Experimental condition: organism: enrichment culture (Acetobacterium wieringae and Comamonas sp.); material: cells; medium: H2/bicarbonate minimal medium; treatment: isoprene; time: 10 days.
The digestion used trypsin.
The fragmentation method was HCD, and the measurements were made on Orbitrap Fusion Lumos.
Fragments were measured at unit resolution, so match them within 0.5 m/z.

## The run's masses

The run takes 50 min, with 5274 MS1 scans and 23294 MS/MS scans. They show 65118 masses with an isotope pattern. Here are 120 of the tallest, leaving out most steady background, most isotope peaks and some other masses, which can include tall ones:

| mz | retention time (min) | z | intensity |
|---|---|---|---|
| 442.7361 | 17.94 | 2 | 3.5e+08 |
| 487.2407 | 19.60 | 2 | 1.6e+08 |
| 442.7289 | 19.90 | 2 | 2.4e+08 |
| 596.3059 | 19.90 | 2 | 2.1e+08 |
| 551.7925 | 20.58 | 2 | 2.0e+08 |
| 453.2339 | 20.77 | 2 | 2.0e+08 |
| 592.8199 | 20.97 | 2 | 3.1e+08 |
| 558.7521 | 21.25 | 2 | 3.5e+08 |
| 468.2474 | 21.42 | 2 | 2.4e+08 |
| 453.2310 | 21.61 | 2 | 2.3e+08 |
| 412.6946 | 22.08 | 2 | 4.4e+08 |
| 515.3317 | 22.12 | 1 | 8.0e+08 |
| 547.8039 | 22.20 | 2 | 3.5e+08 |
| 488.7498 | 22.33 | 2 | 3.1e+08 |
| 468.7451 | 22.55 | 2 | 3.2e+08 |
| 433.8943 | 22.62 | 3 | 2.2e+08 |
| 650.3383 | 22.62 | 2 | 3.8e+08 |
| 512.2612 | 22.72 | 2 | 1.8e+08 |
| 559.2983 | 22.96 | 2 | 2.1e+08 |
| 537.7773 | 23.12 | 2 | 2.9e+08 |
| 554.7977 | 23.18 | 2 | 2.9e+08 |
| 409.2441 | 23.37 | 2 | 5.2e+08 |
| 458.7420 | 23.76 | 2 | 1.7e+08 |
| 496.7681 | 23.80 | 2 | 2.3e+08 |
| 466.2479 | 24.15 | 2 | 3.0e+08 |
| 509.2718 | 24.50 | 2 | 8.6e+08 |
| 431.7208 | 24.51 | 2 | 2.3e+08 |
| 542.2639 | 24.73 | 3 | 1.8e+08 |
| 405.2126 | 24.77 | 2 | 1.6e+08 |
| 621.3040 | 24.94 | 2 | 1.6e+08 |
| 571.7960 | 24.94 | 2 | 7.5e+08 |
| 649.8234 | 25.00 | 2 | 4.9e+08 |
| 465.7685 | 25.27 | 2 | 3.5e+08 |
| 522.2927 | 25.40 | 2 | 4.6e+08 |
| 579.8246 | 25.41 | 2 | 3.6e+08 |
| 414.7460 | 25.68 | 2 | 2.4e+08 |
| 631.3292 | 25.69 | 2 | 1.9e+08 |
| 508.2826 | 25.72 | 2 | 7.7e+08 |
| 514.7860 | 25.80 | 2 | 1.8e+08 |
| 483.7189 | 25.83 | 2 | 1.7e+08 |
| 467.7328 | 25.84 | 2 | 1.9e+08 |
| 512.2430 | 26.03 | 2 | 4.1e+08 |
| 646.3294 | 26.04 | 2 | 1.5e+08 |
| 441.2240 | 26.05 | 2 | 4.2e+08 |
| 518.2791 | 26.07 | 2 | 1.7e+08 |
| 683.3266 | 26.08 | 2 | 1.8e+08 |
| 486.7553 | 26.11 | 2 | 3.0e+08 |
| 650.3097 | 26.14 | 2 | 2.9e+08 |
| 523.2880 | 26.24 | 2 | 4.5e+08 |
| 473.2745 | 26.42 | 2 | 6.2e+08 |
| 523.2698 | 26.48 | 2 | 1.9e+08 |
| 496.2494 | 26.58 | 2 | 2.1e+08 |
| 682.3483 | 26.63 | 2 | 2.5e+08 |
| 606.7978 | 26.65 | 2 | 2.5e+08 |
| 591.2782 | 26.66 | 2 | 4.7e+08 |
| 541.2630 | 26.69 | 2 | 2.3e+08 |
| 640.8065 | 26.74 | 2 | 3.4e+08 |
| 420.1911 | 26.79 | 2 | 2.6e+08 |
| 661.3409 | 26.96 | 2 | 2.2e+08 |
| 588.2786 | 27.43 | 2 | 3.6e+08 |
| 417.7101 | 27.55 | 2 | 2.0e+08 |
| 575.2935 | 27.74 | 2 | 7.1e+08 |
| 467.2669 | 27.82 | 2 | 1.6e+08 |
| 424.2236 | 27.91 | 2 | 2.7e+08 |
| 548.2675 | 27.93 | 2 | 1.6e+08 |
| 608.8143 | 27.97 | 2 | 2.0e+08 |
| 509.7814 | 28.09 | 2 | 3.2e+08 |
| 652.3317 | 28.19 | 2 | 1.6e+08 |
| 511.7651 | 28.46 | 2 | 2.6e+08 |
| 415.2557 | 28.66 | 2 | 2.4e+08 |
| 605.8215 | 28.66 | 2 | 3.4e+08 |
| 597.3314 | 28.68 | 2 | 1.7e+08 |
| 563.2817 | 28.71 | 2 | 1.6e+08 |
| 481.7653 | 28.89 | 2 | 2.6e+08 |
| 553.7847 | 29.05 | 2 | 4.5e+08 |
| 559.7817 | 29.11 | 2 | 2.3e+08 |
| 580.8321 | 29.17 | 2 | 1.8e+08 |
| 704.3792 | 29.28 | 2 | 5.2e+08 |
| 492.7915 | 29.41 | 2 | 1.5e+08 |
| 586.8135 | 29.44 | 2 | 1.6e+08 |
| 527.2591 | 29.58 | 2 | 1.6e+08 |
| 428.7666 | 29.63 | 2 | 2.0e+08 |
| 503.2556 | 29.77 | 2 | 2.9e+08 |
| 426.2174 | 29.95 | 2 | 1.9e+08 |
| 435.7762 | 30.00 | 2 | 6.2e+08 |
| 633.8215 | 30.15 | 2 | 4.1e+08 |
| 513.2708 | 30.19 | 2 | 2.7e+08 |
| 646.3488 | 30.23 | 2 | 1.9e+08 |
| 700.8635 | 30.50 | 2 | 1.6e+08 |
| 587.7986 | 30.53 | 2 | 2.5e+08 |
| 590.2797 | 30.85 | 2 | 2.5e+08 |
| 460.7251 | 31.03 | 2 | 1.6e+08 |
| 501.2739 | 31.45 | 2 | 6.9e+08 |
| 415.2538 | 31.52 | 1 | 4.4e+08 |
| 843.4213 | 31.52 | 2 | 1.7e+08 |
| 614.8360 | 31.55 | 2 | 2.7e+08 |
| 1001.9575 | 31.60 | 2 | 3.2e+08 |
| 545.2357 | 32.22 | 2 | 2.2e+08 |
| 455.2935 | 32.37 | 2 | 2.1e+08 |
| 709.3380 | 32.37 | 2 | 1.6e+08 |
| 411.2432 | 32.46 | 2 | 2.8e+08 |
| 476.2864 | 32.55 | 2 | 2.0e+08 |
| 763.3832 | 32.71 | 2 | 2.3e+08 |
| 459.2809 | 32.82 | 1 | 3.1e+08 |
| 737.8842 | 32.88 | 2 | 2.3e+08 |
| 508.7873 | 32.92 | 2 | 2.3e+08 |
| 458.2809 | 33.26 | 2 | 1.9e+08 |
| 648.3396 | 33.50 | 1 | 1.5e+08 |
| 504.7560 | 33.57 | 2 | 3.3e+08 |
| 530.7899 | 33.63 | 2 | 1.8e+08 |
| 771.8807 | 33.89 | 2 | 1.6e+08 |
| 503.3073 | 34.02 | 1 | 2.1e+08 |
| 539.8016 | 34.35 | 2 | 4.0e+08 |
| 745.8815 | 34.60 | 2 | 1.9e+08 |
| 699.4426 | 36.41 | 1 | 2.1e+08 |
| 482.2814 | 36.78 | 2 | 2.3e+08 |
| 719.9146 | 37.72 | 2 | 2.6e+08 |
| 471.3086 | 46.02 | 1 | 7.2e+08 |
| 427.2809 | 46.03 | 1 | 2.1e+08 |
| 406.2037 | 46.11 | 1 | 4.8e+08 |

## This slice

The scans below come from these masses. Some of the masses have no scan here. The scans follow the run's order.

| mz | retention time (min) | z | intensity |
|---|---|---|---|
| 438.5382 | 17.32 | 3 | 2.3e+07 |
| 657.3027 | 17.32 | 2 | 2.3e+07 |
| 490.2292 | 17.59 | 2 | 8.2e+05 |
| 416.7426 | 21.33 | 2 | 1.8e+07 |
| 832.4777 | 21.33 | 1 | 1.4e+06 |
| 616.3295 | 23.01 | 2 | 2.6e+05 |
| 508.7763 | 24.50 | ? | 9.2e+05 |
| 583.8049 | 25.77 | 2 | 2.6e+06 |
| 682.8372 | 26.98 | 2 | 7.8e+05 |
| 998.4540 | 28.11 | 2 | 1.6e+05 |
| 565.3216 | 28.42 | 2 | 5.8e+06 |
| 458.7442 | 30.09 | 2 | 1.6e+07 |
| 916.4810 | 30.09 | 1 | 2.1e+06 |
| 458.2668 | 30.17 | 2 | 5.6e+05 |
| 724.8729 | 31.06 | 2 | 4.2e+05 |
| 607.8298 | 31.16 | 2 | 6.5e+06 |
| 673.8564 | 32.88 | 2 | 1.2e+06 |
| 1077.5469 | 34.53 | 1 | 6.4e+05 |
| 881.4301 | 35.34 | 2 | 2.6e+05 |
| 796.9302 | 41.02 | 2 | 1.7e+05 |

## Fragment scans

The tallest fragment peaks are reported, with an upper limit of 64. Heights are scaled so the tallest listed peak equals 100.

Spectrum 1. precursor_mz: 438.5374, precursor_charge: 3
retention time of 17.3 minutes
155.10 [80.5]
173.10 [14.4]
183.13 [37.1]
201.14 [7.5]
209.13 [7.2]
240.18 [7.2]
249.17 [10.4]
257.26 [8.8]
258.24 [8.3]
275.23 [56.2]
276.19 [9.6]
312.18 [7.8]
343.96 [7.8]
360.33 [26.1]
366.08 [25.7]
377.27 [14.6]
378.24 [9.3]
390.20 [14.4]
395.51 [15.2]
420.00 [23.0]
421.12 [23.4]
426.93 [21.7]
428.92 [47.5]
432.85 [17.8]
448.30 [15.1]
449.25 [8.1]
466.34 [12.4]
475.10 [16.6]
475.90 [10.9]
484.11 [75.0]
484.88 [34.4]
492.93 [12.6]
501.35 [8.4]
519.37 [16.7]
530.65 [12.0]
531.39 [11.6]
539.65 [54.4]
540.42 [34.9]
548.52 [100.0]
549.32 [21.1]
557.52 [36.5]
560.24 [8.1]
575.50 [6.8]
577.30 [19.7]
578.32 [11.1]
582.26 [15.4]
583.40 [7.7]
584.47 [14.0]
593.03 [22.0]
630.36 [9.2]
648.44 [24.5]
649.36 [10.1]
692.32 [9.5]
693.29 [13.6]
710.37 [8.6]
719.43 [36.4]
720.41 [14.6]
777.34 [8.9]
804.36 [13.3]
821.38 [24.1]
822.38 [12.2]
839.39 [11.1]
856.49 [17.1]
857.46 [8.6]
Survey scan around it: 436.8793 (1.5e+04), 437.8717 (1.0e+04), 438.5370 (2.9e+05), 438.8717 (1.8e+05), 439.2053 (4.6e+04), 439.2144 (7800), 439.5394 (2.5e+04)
Fragment annotation: {"y2": 275.23, "y4": 519.37, "y5": 648.44, "y6": 719.43, "y6^2": 360.33, "y7": 856.49, "y7^2": 428.92, "y8^2": 492.93, "y9^2": 557.52, "y10^2": 593.03, "b2": 201.14, "y2-18": 257.26, "y4-18": 501.35, "b2-18": 183.13, "b3-18": 312.18, "b5-18": 577.30, "b7-18": 777.34, "b10-18^2": 575.50, "p-18^3": 432.85, "y5+i": 649.36, "y6+i": 720.41, "y7+i": 857.46}
Likeliest peptide: EAEQHAEEDKK
Estimated confidence: 99%

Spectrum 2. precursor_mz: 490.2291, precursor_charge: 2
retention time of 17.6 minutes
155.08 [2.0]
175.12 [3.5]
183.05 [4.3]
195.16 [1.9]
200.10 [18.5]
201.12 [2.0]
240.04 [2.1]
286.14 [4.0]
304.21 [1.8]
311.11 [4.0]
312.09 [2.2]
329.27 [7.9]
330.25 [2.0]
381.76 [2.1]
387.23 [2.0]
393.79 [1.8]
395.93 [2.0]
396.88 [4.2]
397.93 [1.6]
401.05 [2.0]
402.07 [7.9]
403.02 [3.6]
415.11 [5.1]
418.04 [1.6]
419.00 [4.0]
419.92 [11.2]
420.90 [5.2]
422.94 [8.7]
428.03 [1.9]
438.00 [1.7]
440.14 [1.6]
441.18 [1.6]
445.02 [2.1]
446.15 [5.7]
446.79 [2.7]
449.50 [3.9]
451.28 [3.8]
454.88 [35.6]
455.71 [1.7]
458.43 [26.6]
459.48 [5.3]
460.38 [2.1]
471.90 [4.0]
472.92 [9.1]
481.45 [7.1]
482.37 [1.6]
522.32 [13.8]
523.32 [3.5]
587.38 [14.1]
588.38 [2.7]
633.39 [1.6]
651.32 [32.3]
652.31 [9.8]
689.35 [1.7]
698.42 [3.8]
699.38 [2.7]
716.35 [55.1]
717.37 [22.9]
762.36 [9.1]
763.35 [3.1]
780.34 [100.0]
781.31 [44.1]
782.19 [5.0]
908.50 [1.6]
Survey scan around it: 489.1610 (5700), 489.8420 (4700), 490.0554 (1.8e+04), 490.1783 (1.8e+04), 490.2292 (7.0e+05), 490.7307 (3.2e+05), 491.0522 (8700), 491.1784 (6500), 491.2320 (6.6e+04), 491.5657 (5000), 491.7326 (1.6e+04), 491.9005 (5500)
Fragment annotation: {"y1": 175.12, "y2": 304.21, "y3": 451.28, "y4": 522.32, "y5": 651.32, "y6": 780.34, "y7^2": 454.88, "b2": 200.10, "b3": 329.27, "b4": 458.43, "y2-18": 286.14, "y6-18": 762.36, "p-18^2": 481.45, "b4+i": 459.48, "y4+i": 523.32, "y5+i": 652.31, "y6+i": 781.31}
Likeliest peptide: AKEEAM[Oxidation]ER
Estimated confidence: 99%

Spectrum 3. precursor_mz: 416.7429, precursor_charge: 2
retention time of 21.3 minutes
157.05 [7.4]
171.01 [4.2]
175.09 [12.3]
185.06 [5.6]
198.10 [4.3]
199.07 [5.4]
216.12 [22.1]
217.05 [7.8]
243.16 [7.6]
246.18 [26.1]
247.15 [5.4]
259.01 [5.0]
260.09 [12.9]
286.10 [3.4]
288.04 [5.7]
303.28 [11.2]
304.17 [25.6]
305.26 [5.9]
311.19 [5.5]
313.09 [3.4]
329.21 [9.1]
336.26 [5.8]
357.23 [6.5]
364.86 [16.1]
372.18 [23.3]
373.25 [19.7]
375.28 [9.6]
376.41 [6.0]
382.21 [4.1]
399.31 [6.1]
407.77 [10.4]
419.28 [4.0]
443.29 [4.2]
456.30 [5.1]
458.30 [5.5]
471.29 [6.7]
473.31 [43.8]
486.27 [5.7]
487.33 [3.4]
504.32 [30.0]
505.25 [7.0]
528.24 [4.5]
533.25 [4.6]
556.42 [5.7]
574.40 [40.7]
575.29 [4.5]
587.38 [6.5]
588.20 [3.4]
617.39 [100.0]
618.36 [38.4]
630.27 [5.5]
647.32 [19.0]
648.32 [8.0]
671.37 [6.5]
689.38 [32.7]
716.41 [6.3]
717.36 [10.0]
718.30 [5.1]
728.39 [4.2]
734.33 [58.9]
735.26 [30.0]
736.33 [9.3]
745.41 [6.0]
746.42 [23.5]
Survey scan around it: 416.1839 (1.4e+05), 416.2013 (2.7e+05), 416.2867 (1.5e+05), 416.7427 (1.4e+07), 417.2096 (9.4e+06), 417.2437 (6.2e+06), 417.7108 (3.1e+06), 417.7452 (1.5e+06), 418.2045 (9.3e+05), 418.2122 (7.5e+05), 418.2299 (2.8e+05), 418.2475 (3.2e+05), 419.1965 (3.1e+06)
Fragment annotation: {"y2": 246.18, "y3": 375.28, "y4": 504.32, "y5": 617.39, "y6": 745.41, "b2": 216.12, "b3": 329.21, "b4": 458.30, "b5": 587.38, "y3-18": 357.23, "y4-18": 486.27, "y6-17": 728.39, "b2-18": 198.10, "b2-17": 199.07, "b3-18": 311.19, "p-18^2": 407.77, "y4+i": 505.25, "y5+i": 618.36}
Likeliest peptide: SKIEEVK
Estimated confidence: 98%

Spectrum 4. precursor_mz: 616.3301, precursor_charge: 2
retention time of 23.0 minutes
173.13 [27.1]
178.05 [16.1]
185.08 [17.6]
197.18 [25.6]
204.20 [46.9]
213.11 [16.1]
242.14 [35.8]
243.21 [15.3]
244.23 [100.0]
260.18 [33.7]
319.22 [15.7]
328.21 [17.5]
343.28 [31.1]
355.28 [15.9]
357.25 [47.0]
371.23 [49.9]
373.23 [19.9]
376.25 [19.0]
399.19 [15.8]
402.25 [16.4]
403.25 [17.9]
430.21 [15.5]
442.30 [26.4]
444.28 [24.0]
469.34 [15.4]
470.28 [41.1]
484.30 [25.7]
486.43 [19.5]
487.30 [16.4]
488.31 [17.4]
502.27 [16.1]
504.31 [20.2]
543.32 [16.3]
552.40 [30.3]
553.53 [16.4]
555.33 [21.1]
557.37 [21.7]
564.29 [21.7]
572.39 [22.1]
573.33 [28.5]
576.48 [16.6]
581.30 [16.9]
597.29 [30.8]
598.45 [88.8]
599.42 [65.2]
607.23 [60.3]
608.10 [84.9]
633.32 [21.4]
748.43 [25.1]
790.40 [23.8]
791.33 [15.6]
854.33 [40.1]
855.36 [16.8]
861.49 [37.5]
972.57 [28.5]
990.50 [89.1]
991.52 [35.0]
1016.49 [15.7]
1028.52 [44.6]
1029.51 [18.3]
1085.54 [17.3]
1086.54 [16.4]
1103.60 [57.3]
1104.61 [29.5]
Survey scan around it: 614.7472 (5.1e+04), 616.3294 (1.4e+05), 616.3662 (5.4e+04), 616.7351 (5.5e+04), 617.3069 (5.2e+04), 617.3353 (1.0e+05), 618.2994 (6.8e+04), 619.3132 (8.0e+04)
Fragment annotation: {"y2": 204.20, "y3": 319.22, "y4": 376.25, "y5": 504.31, "y6": 633.32, "y7": 748.43, "y8": 861.49, "y9": 990.50, "y10": 1103.60, "y10^2": 552.40, "b2": 242.14, "b3": 371.23, "b4": 484.30, "b9": 1028.52, "b10": 1085.54, "b5-18": 581.30, "a3": 343.28, "b10^2 or y10-18^2": 543.32, "p-18^2": 607.23, "y9+i": 991.52, "b9+i": 1029.51, "y10+i": 1104.61}
Likeliest peptide: KIELDEKGN[Deamidated]GK
Estimated confidence: 99%

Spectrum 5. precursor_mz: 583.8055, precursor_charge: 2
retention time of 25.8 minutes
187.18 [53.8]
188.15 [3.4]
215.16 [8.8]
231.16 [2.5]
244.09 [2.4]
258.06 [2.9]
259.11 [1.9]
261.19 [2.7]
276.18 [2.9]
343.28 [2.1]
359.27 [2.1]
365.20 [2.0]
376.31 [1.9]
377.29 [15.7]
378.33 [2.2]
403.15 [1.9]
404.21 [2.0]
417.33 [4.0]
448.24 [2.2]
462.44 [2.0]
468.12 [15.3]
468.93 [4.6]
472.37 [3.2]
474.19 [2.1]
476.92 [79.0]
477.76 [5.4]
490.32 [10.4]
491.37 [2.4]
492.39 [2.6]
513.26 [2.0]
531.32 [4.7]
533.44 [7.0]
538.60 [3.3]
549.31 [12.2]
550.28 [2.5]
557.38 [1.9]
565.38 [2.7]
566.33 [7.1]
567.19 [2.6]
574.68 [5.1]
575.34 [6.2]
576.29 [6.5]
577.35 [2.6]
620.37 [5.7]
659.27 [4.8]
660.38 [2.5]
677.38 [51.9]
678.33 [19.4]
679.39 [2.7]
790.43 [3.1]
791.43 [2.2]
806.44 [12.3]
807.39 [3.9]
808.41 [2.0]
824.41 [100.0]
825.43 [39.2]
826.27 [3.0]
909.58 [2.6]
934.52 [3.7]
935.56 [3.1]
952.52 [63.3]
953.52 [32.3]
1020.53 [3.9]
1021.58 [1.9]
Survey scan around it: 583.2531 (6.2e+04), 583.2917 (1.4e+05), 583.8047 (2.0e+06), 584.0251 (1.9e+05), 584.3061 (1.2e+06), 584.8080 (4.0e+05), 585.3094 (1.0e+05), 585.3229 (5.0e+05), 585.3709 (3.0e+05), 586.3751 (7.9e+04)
Fragment annotation: {"y2": 276.18, "y3": 377.29, "y4": 492.39, "y5": 549.31, "y6": 620.37, "y7": 677.38, "y8": 824.41, "y9": 952.52, "y9^2": 476.92, "b2": 215.16, "b3": 343.28, "b4": 490.32, "b8": 790.43, "b10": 1020.53, "y3-18": 359.27, "y4-18": 474.19, "y5-18": 531.32, "y7-18": 659.27, "y8-18": 806.44, "y9-18": 934.52, "b4-18": 472.37, "a2": 187.18, "a4": 462.44, "y3+i": 378.33, "b4+i": 491.37, "y5+i": 550.28, "y7+i": 678.33, "y8+i": 825.43, "y9+i": 953.52, "b10+i": 1021.58}
Likeliest peptide: TIKFGAGDTEK
Estimated confidence: 99%

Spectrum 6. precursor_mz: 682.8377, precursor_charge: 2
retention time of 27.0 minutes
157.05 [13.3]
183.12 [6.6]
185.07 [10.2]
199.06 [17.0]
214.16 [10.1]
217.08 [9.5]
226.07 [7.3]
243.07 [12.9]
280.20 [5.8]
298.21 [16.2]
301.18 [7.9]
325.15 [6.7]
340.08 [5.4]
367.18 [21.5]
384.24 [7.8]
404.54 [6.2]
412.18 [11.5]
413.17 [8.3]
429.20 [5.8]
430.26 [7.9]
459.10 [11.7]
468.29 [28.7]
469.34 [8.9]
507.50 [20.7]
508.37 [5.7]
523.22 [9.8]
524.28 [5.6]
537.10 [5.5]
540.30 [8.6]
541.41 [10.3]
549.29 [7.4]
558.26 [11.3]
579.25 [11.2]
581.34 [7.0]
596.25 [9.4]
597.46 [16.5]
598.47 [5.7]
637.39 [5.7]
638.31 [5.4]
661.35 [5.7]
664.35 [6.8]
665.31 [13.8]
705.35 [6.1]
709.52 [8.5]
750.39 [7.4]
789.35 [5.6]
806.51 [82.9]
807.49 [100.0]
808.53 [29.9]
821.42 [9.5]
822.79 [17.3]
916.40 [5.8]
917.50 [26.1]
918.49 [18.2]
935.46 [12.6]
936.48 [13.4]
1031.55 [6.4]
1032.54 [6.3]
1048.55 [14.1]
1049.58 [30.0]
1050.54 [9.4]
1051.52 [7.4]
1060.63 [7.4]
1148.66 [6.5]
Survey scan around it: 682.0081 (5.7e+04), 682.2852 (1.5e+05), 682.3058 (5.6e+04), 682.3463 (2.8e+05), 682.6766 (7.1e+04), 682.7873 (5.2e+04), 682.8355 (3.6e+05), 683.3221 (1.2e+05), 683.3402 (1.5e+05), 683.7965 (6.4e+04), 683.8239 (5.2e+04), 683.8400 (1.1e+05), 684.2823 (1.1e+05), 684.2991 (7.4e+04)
Fragment annotation: {"y3": 367.18, "y4": 468.29, "y5": 597.46, "y7": 807.49, "y8": 935.46, "y9": 1049.58, "y10": 1148.66, "b2": 217.08, "b4": 430.26, "b5": 558.26, "y5-18": 579.25, "y8-18": 917.50, "y9-18": 1031.55, "b2-18": 199.06, "b3-18": 298.21, "b4-18": 412.18, "b5-18": 540.30, "b5-17": 541.41, "b6-18": 637.39, "b7-18": 750.39, "y4+i": 469.34, "y5+i": 598.47, "y7+i": 808.53, "y9+i": 1050.54}
Likeliest peptide: ESVNQPIQ[Deamidated]TGYK
Estimated confidence: 95%

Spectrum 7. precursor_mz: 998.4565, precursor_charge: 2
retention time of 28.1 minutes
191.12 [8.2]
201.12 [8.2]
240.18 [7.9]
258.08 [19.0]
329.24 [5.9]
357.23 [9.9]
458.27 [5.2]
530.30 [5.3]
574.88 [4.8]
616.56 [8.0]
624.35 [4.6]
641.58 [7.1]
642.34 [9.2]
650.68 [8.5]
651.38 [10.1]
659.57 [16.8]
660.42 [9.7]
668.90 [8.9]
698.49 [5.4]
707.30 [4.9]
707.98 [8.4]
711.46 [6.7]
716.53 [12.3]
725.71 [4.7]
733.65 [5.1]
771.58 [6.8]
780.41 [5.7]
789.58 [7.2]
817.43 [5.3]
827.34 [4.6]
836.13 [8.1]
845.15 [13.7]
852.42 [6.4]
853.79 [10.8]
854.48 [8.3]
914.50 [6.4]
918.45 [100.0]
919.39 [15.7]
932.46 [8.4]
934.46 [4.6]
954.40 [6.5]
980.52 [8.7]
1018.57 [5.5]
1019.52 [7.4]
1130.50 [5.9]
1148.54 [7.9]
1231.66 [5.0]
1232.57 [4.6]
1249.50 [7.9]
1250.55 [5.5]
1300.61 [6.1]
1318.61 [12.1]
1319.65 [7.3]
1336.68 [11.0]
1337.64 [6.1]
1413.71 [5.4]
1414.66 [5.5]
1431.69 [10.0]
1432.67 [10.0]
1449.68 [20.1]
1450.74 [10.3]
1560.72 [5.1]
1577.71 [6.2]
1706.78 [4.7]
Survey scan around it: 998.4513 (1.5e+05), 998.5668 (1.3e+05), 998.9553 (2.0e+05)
Fragment annotation: {"y2": 191.12, "b2": 258.08, "b3": 329.24, "b6": 659.57, "b7": 716.53, "b8": 817.43, "b9": 932.46, "b10": 1019.52, "b11": 1148.54, "b12": 1249.50, "b13": 1336.68, "b13^2": 668.90, "b14": 1449.68, "b15": 1577.71, "b16": 1706.78, "b2-18": 240.18, "b6-17": 642.34, "b7-18": 698.49, "b9-18": 914.50, "b11-18": 1130.50, "b12-18": 1231.66, "b13-18": 1318.61, "b14-18": 1431.69, "b14-17": 1432.67, "b15-17": 1560.72, "b12+i": 1250.55, "b14+i": 1450.74}
Likeliest peptide: EKASNEGTDSETSIQEVTA
Estimated confidence: 99%

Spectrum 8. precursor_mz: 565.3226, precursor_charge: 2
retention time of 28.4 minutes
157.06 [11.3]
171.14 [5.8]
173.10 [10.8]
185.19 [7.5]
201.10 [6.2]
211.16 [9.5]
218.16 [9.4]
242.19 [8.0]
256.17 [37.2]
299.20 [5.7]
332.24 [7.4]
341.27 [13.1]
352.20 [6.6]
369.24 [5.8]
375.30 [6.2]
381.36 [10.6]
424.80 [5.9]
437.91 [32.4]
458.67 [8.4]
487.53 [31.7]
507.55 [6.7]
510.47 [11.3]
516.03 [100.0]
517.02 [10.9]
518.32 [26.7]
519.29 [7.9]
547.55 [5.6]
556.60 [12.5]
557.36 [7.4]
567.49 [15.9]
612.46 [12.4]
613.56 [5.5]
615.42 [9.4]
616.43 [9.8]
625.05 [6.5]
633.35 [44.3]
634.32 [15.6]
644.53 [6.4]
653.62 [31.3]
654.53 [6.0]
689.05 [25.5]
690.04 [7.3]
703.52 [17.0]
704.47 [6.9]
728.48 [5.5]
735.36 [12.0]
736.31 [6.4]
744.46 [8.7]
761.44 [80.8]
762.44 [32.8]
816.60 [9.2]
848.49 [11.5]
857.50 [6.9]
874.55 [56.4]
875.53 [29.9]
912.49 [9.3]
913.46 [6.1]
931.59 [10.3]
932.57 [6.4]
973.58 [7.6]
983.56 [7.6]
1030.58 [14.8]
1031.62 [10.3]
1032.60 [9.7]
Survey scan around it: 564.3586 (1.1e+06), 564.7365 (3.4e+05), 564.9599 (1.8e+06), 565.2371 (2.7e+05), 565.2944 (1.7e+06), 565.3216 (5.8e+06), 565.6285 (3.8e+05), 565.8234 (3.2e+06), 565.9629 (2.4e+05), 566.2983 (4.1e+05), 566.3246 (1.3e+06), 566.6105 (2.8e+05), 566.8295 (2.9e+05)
Fragment annotation: {"y2": 218.16, "y3": 332.24, "y4": 518.32, "y5": 633.35, "y6": 761.44, "y6^2": 381.36, "y7": 874.55, "y7^2": 437.91, "y8": 973.58, "y8^2": 487.53, "y9": 1030.58, "y9^2": 516.03, "b2": 157.06, "b3": 256.17, "b4": 369.24, "b6": 612.46, "b8": 912.49, "b9": 983.56, "y2-17": 201.10, "y5-18": 615.42, "y6-17": 744.46, "y7-17": 857.50, "a4": 341.27, "p-18^2": 556.60, "y4+i": 519.29, "b6+i": 613.56, "y5+i": 634.32, "y6+i": 762.44, "y7+i": 875.53, "b8+i": 913.46, "y9+i": 1031.62}
Likeliest peptide: VGVIKDWNAK
Estimated confidence: 99%

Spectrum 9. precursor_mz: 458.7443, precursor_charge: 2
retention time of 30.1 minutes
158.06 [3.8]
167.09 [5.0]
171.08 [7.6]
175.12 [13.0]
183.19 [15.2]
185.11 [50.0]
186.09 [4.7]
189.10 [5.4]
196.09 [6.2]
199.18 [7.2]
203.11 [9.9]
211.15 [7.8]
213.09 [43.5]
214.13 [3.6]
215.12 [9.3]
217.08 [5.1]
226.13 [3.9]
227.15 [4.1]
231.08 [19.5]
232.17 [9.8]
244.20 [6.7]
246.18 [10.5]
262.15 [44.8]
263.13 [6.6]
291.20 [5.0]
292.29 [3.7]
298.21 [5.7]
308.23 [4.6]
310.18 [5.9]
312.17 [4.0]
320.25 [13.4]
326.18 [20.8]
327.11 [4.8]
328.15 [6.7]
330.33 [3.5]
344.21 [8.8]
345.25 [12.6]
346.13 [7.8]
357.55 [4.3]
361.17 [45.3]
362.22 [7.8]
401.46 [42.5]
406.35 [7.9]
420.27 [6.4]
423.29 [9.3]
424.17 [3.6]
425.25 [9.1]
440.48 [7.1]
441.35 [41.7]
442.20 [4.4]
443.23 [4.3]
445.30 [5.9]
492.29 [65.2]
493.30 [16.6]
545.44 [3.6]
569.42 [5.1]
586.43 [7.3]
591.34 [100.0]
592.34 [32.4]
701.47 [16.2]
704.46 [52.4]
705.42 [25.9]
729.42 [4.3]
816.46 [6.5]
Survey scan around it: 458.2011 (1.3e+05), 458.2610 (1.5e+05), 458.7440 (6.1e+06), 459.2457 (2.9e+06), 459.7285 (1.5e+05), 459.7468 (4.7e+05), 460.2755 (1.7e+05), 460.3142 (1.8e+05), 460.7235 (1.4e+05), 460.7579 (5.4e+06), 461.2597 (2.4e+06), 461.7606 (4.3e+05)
Fragment annotation: {"y2": 262.15, "y3": 361.17, "y4": 492.29, "y5": 591.34, "y6": 704.46, "y7^2": 401.46, "b2": 213.09, "b3": 326.18, "b4": 425.25, "y2-18": 244.20, "y3-17": 344.21, "b3-18": 308.23, "a2": 185.11, "a3": 298.21, "y3+i": 362.22, "y4+i": 493.30, "y5+i": 592.34, "y6+i": 705.42}
Likeliest peptide: DPIVMVDK
Estimated confidence: 99%

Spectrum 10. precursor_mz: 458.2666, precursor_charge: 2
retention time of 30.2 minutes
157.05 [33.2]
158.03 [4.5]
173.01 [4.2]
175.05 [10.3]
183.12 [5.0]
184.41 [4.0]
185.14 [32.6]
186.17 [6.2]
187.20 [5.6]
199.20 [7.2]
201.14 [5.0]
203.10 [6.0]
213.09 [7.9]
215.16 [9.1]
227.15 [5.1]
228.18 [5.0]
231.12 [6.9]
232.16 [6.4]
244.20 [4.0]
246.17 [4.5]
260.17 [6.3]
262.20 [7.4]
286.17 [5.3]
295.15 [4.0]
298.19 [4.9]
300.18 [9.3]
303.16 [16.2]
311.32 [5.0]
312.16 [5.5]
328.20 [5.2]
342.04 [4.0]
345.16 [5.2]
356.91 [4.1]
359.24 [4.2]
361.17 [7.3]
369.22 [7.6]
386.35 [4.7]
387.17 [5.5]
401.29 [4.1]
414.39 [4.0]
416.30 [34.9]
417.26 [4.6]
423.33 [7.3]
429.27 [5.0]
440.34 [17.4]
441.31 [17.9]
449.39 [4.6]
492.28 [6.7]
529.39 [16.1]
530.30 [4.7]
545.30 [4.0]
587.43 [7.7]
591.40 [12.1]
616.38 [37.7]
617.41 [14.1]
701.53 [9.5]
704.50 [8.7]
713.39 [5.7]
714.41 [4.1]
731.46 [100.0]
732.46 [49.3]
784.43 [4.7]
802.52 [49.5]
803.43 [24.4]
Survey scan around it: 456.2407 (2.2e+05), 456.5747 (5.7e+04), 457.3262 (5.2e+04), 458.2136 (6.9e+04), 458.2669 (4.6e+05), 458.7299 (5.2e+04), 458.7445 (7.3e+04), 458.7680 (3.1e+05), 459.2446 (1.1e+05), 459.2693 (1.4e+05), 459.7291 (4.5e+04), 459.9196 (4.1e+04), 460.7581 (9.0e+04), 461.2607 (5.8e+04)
Fragment annotation: {"y1": 175.05, "y2": 232.16, "y3": 303.16, "y4": 416.30, "y5": 529.39, "y6": 616.38, "y7": 731.46, "y8": 802.52, "b2": 185.14, "b3": 300.18, "b4": 387.17, "y2-17": 215.16, "y3-17": 286.17, "y8-18": 784.43, "b4-18": 369.22, "a4": 359.24, "a2 or y1-18": 157.05, "y4+i": 417.26, "y5+i": 530.30, "y6+i": 617.41, "y7+i": 732.46, "y8+i": 803.43}
Likeliest peptide: LADSLIAGR
Estimated confidence: 50%
Lower-ranked matches: IADSLLAGR - 50%
The I/L forms fit the peaks equally well.

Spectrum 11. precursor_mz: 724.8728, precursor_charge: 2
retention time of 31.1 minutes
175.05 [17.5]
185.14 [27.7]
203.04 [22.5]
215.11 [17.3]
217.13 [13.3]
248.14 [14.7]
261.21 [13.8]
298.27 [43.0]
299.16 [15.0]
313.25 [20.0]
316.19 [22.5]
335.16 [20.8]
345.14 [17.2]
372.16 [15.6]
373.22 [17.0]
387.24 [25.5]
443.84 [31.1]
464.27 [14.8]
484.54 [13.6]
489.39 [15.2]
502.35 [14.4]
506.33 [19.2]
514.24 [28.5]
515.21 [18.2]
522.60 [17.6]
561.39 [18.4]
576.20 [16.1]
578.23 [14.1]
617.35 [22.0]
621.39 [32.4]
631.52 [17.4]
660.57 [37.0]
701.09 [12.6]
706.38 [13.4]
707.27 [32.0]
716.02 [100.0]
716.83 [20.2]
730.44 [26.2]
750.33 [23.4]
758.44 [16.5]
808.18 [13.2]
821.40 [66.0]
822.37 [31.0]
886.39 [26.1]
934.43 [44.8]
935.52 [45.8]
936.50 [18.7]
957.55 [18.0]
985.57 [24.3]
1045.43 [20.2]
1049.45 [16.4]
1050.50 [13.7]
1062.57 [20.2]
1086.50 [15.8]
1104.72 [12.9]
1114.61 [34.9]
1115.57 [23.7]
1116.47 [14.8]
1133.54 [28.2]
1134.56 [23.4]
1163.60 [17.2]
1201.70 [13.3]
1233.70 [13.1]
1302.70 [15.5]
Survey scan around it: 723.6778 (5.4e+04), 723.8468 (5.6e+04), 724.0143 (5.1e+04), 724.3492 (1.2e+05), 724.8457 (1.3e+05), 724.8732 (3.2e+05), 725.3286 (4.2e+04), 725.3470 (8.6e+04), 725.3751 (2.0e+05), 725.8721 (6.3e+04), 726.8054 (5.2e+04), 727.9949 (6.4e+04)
Fragment annotation: {"y2": 248.14, "y3": 335.16, "y4": 464.27, "y8": 935.52, "y9": 1050.50, "y11^2": 660.57, "b4": 514.24, "b6": 758.44, "b7": 886.39, "b7^2": 443.84, "b8": 985.57, "b9": 1114.61, "b10": 1201.70, "y7-17": 821.40, "a2": 215.11, "a6": 730.44, "a8": 957.55, "b11 or y11-17": 1302.70, "p-18^2": 716.02, "y7-17+i": 822.37, "y8+i": 936.50, "b9+i": 1115.57}
Likeliest peptide: EIRDPFQVESTK
Estimated confidence: 99%

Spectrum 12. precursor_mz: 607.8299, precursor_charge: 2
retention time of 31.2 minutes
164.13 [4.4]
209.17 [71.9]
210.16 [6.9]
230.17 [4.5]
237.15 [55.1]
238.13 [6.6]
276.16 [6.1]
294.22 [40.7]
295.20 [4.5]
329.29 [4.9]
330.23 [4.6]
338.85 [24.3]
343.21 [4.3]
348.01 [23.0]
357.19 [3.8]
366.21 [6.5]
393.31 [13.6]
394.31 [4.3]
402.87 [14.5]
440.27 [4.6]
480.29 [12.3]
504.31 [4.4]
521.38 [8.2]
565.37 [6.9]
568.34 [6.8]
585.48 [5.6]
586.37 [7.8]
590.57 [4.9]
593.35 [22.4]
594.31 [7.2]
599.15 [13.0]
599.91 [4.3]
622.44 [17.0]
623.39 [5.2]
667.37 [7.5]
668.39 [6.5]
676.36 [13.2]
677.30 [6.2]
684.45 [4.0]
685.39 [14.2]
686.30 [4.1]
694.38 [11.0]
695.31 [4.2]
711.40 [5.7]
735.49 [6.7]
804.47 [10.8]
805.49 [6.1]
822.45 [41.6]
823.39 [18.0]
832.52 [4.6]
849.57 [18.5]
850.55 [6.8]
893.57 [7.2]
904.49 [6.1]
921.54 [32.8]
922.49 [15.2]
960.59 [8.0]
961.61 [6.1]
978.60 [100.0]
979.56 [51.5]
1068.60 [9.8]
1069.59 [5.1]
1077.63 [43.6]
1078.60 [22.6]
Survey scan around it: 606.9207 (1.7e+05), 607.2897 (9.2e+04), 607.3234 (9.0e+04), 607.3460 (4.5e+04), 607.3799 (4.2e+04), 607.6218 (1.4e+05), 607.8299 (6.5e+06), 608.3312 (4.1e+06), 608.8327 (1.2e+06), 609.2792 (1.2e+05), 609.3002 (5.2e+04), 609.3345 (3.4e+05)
Fragment annotation: {"y2": 294.22, "y3": 393.31, "y4": 521.38, "y5": 622.44, "y6": 735.49, "y7": 849.57, "y8": 978.60, "y9": 1077.63, "b2": 237.15, "b3": 366.21, "b4": 480.29, "b5": 593.35, "b6": 694.38, "b6^2": 348.01, "b7": 822.45, "b8": 921.54, "b9": 1068.60, "y2-18": 276.16, "y4-17": 504.31, "y7-17": 832.52, "y8-18": 960.59, "b6-18": 676.36, "b7-18": 804.47, "b8-17": 904.49, "a2": 209.17, "a5": 565.37, "a8": 893.57, "p-18^2": 599.15, "y3+i": 394.31, "b5+i": 594.31, "y5+i": 623.39, "b6+i": 695.31, "b7+i": 823.39, "y7+i": 850.55, "b8+i": 922.49, "y8+i": 979.56, "b9+i": 1069.59, "y9+i": 1078.60}
Likeliest peptide: HVENITQVFK
Estimated confidence: 99%

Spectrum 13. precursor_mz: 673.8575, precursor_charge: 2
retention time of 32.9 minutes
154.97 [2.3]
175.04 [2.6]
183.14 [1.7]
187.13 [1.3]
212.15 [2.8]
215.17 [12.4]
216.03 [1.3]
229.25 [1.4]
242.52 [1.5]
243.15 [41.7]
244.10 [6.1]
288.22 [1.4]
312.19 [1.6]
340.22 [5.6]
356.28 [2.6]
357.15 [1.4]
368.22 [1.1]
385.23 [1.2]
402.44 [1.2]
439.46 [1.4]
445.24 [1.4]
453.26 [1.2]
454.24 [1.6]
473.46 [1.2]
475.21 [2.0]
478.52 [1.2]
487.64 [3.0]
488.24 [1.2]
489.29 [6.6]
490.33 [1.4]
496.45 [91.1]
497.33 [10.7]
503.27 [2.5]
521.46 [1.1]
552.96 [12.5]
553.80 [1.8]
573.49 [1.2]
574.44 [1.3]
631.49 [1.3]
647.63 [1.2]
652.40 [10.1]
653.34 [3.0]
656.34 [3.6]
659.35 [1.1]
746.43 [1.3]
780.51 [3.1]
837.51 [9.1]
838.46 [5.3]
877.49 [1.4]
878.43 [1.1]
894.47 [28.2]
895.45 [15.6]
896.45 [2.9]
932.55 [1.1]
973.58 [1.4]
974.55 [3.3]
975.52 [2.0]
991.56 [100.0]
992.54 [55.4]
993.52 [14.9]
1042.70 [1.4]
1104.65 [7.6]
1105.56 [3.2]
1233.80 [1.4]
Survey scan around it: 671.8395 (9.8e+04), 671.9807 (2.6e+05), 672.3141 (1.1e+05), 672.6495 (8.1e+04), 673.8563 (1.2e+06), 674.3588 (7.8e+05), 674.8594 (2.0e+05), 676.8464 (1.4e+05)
Fragment annotation: {"y1": 175.04, "y4": 489.29, "y5": 652.40, "y6": 780.51, "y7": 837.51, "y8": 894.47, "y9": 991.56, "y9^2": 496.45, "y10": 1104.65, "y10^2": 552.96, "b2": 243.15, "b3": 356.28, "y9-17": 974.55, "a2": 215.17, "y4+i": 490.33, "y5+i": 653.34, "y7+i": 838.46, "y8+i": 895.45, "y9-17+i": 975.52, "y9+i": 992.54, "y10+i": 1105.56}
Likeliest peptide: LEIPGGQYSNLR
Estimated confidence: 99%

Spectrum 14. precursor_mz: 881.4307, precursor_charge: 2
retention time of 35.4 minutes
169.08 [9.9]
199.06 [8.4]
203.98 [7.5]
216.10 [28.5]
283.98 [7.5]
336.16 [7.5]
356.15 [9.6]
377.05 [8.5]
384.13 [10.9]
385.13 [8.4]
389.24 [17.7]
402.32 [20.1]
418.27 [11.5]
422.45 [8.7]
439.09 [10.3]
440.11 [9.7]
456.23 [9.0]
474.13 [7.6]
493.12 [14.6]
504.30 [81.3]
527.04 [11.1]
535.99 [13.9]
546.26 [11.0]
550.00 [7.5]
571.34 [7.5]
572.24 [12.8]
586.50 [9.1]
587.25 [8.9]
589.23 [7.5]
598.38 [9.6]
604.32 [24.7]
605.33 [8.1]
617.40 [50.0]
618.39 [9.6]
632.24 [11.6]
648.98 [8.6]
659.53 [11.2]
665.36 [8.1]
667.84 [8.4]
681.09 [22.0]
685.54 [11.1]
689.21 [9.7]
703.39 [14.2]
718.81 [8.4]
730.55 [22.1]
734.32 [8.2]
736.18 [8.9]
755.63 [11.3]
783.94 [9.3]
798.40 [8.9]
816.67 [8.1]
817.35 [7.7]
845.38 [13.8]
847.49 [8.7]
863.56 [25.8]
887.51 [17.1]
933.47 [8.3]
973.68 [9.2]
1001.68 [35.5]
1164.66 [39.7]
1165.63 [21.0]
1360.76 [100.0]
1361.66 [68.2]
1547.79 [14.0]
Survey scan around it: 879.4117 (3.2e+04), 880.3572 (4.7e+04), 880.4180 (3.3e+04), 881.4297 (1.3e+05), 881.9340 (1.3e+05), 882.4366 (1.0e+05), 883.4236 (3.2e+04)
Fragment annotation: {"y3": 418.27, "y4": 604.32, "y5": 703.39, "y7": 887.51, "y8": 1001.68, "y9": 1164.66, "y11": 1360.76, "y11^2": 681.09, "b2": 216.10, "b4": 402.32, "b6": 598.38, "y6-18": 798.40, "b2-17": 199.06, "b4-18": 384.13, "a8": 847.49, "y4+i": 605.33, "y9+i": 1165.63, "y11+i": 1361.66}
Likeliest peptide: NTGEPVYNAIVWQDR
Estimated confidence: 99%

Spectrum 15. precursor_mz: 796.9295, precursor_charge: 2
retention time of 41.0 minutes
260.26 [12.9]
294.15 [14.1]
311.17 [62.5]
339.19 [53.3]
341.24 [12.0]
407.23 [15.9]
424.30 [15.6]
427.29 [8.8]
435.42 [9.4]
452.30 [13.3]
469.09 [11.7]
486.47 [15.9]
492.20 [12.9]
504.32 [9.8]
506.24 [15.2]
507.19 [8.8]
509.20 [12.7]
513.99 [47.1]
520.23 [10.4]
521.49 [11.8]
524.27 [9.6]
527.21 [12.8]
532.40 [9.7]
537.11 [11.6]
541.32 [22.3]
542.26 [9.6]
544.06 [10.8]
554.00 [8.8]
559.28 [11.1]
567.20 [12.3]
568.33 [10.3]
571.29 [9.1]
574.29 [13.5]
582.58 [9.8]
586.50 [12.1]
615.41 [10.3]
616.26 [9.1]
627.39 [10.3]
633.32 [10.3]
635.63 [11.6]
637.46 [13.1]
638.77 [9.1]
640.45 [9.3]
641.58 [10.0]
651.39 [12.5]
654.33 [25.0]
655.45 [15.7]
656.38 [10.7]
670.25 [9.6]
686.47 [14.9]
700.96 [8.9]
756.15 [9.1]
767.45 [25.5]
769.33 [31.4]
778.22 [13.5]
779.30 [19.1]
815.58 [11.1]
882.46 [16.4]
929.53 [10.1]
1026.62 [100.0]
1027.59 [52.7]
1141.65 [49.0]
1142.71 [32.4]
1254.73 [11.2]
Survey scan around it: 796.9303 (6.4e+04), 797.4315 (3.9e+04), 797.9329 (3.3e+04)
Fragment annotation: {"y2": 260.26, "y4": 486.47, "y5": 615.41, "y6": 686.47, "y7": 815.58, "y8": 929.53, "y9": 1026.62, "y9^2": 513.99, "y10": 1141.65, "y11": 1254.73, "b3": 339.19, "b4": 452.30, "b5": 567.20, "a3": 311.17, "a4": 424.30, "y9+i": 1027.59, "y10+i": 1142.71}
Likeliest peptide: [Gln->pyro-Glu]-QNIIDPNEAELIIK
Estimated confidence: 99%

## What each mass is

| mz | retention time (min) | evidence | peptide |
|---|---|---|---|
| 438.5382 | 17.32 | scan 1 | EAEQHAEEDKK |
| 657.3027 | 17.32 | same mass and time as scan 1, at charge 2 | EAEQHAEEDKK |
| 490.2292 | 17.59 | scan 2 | AKEEAM[Oxidation]ER |
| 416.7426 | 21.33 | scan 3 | SKIEEVK |
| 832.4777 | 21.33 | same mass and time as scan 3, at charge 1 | SKIEEVK |
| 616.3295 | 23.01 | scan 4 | KIELDEKGN[Deamidated]GK |
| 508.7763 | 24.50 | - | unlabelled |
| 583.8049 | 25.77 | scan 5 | TIKFGAGDTEK |
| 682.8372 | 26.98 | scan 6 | ESVNQPIQ[Deamidated]TGYK |
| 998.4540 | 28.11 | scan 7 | EKASNEGTDSETSIQEVTA |
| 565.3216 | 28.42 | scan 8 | VGVIKDWNAK |
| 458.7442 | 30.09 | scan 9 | DPIVMVDK |
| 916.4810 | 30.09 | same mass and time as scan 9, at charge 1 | DPIVMVDK |
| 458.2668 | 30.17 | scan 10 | LADSLIAGR (I or L uncertain) |
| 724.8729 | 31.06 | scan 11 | EIRDPFQVESTK |
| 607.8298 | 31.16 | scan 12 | HVENITQVFK |
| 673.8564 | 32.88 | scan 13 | LEIPGGQYSNLR |
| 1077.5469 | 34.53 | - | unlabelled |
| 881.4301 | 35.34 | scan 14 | NTGEPVYNAIVWQDR |
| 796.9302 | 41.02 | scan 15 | [Gln->pyro-Glu]-QNIIDPNEAELIIK |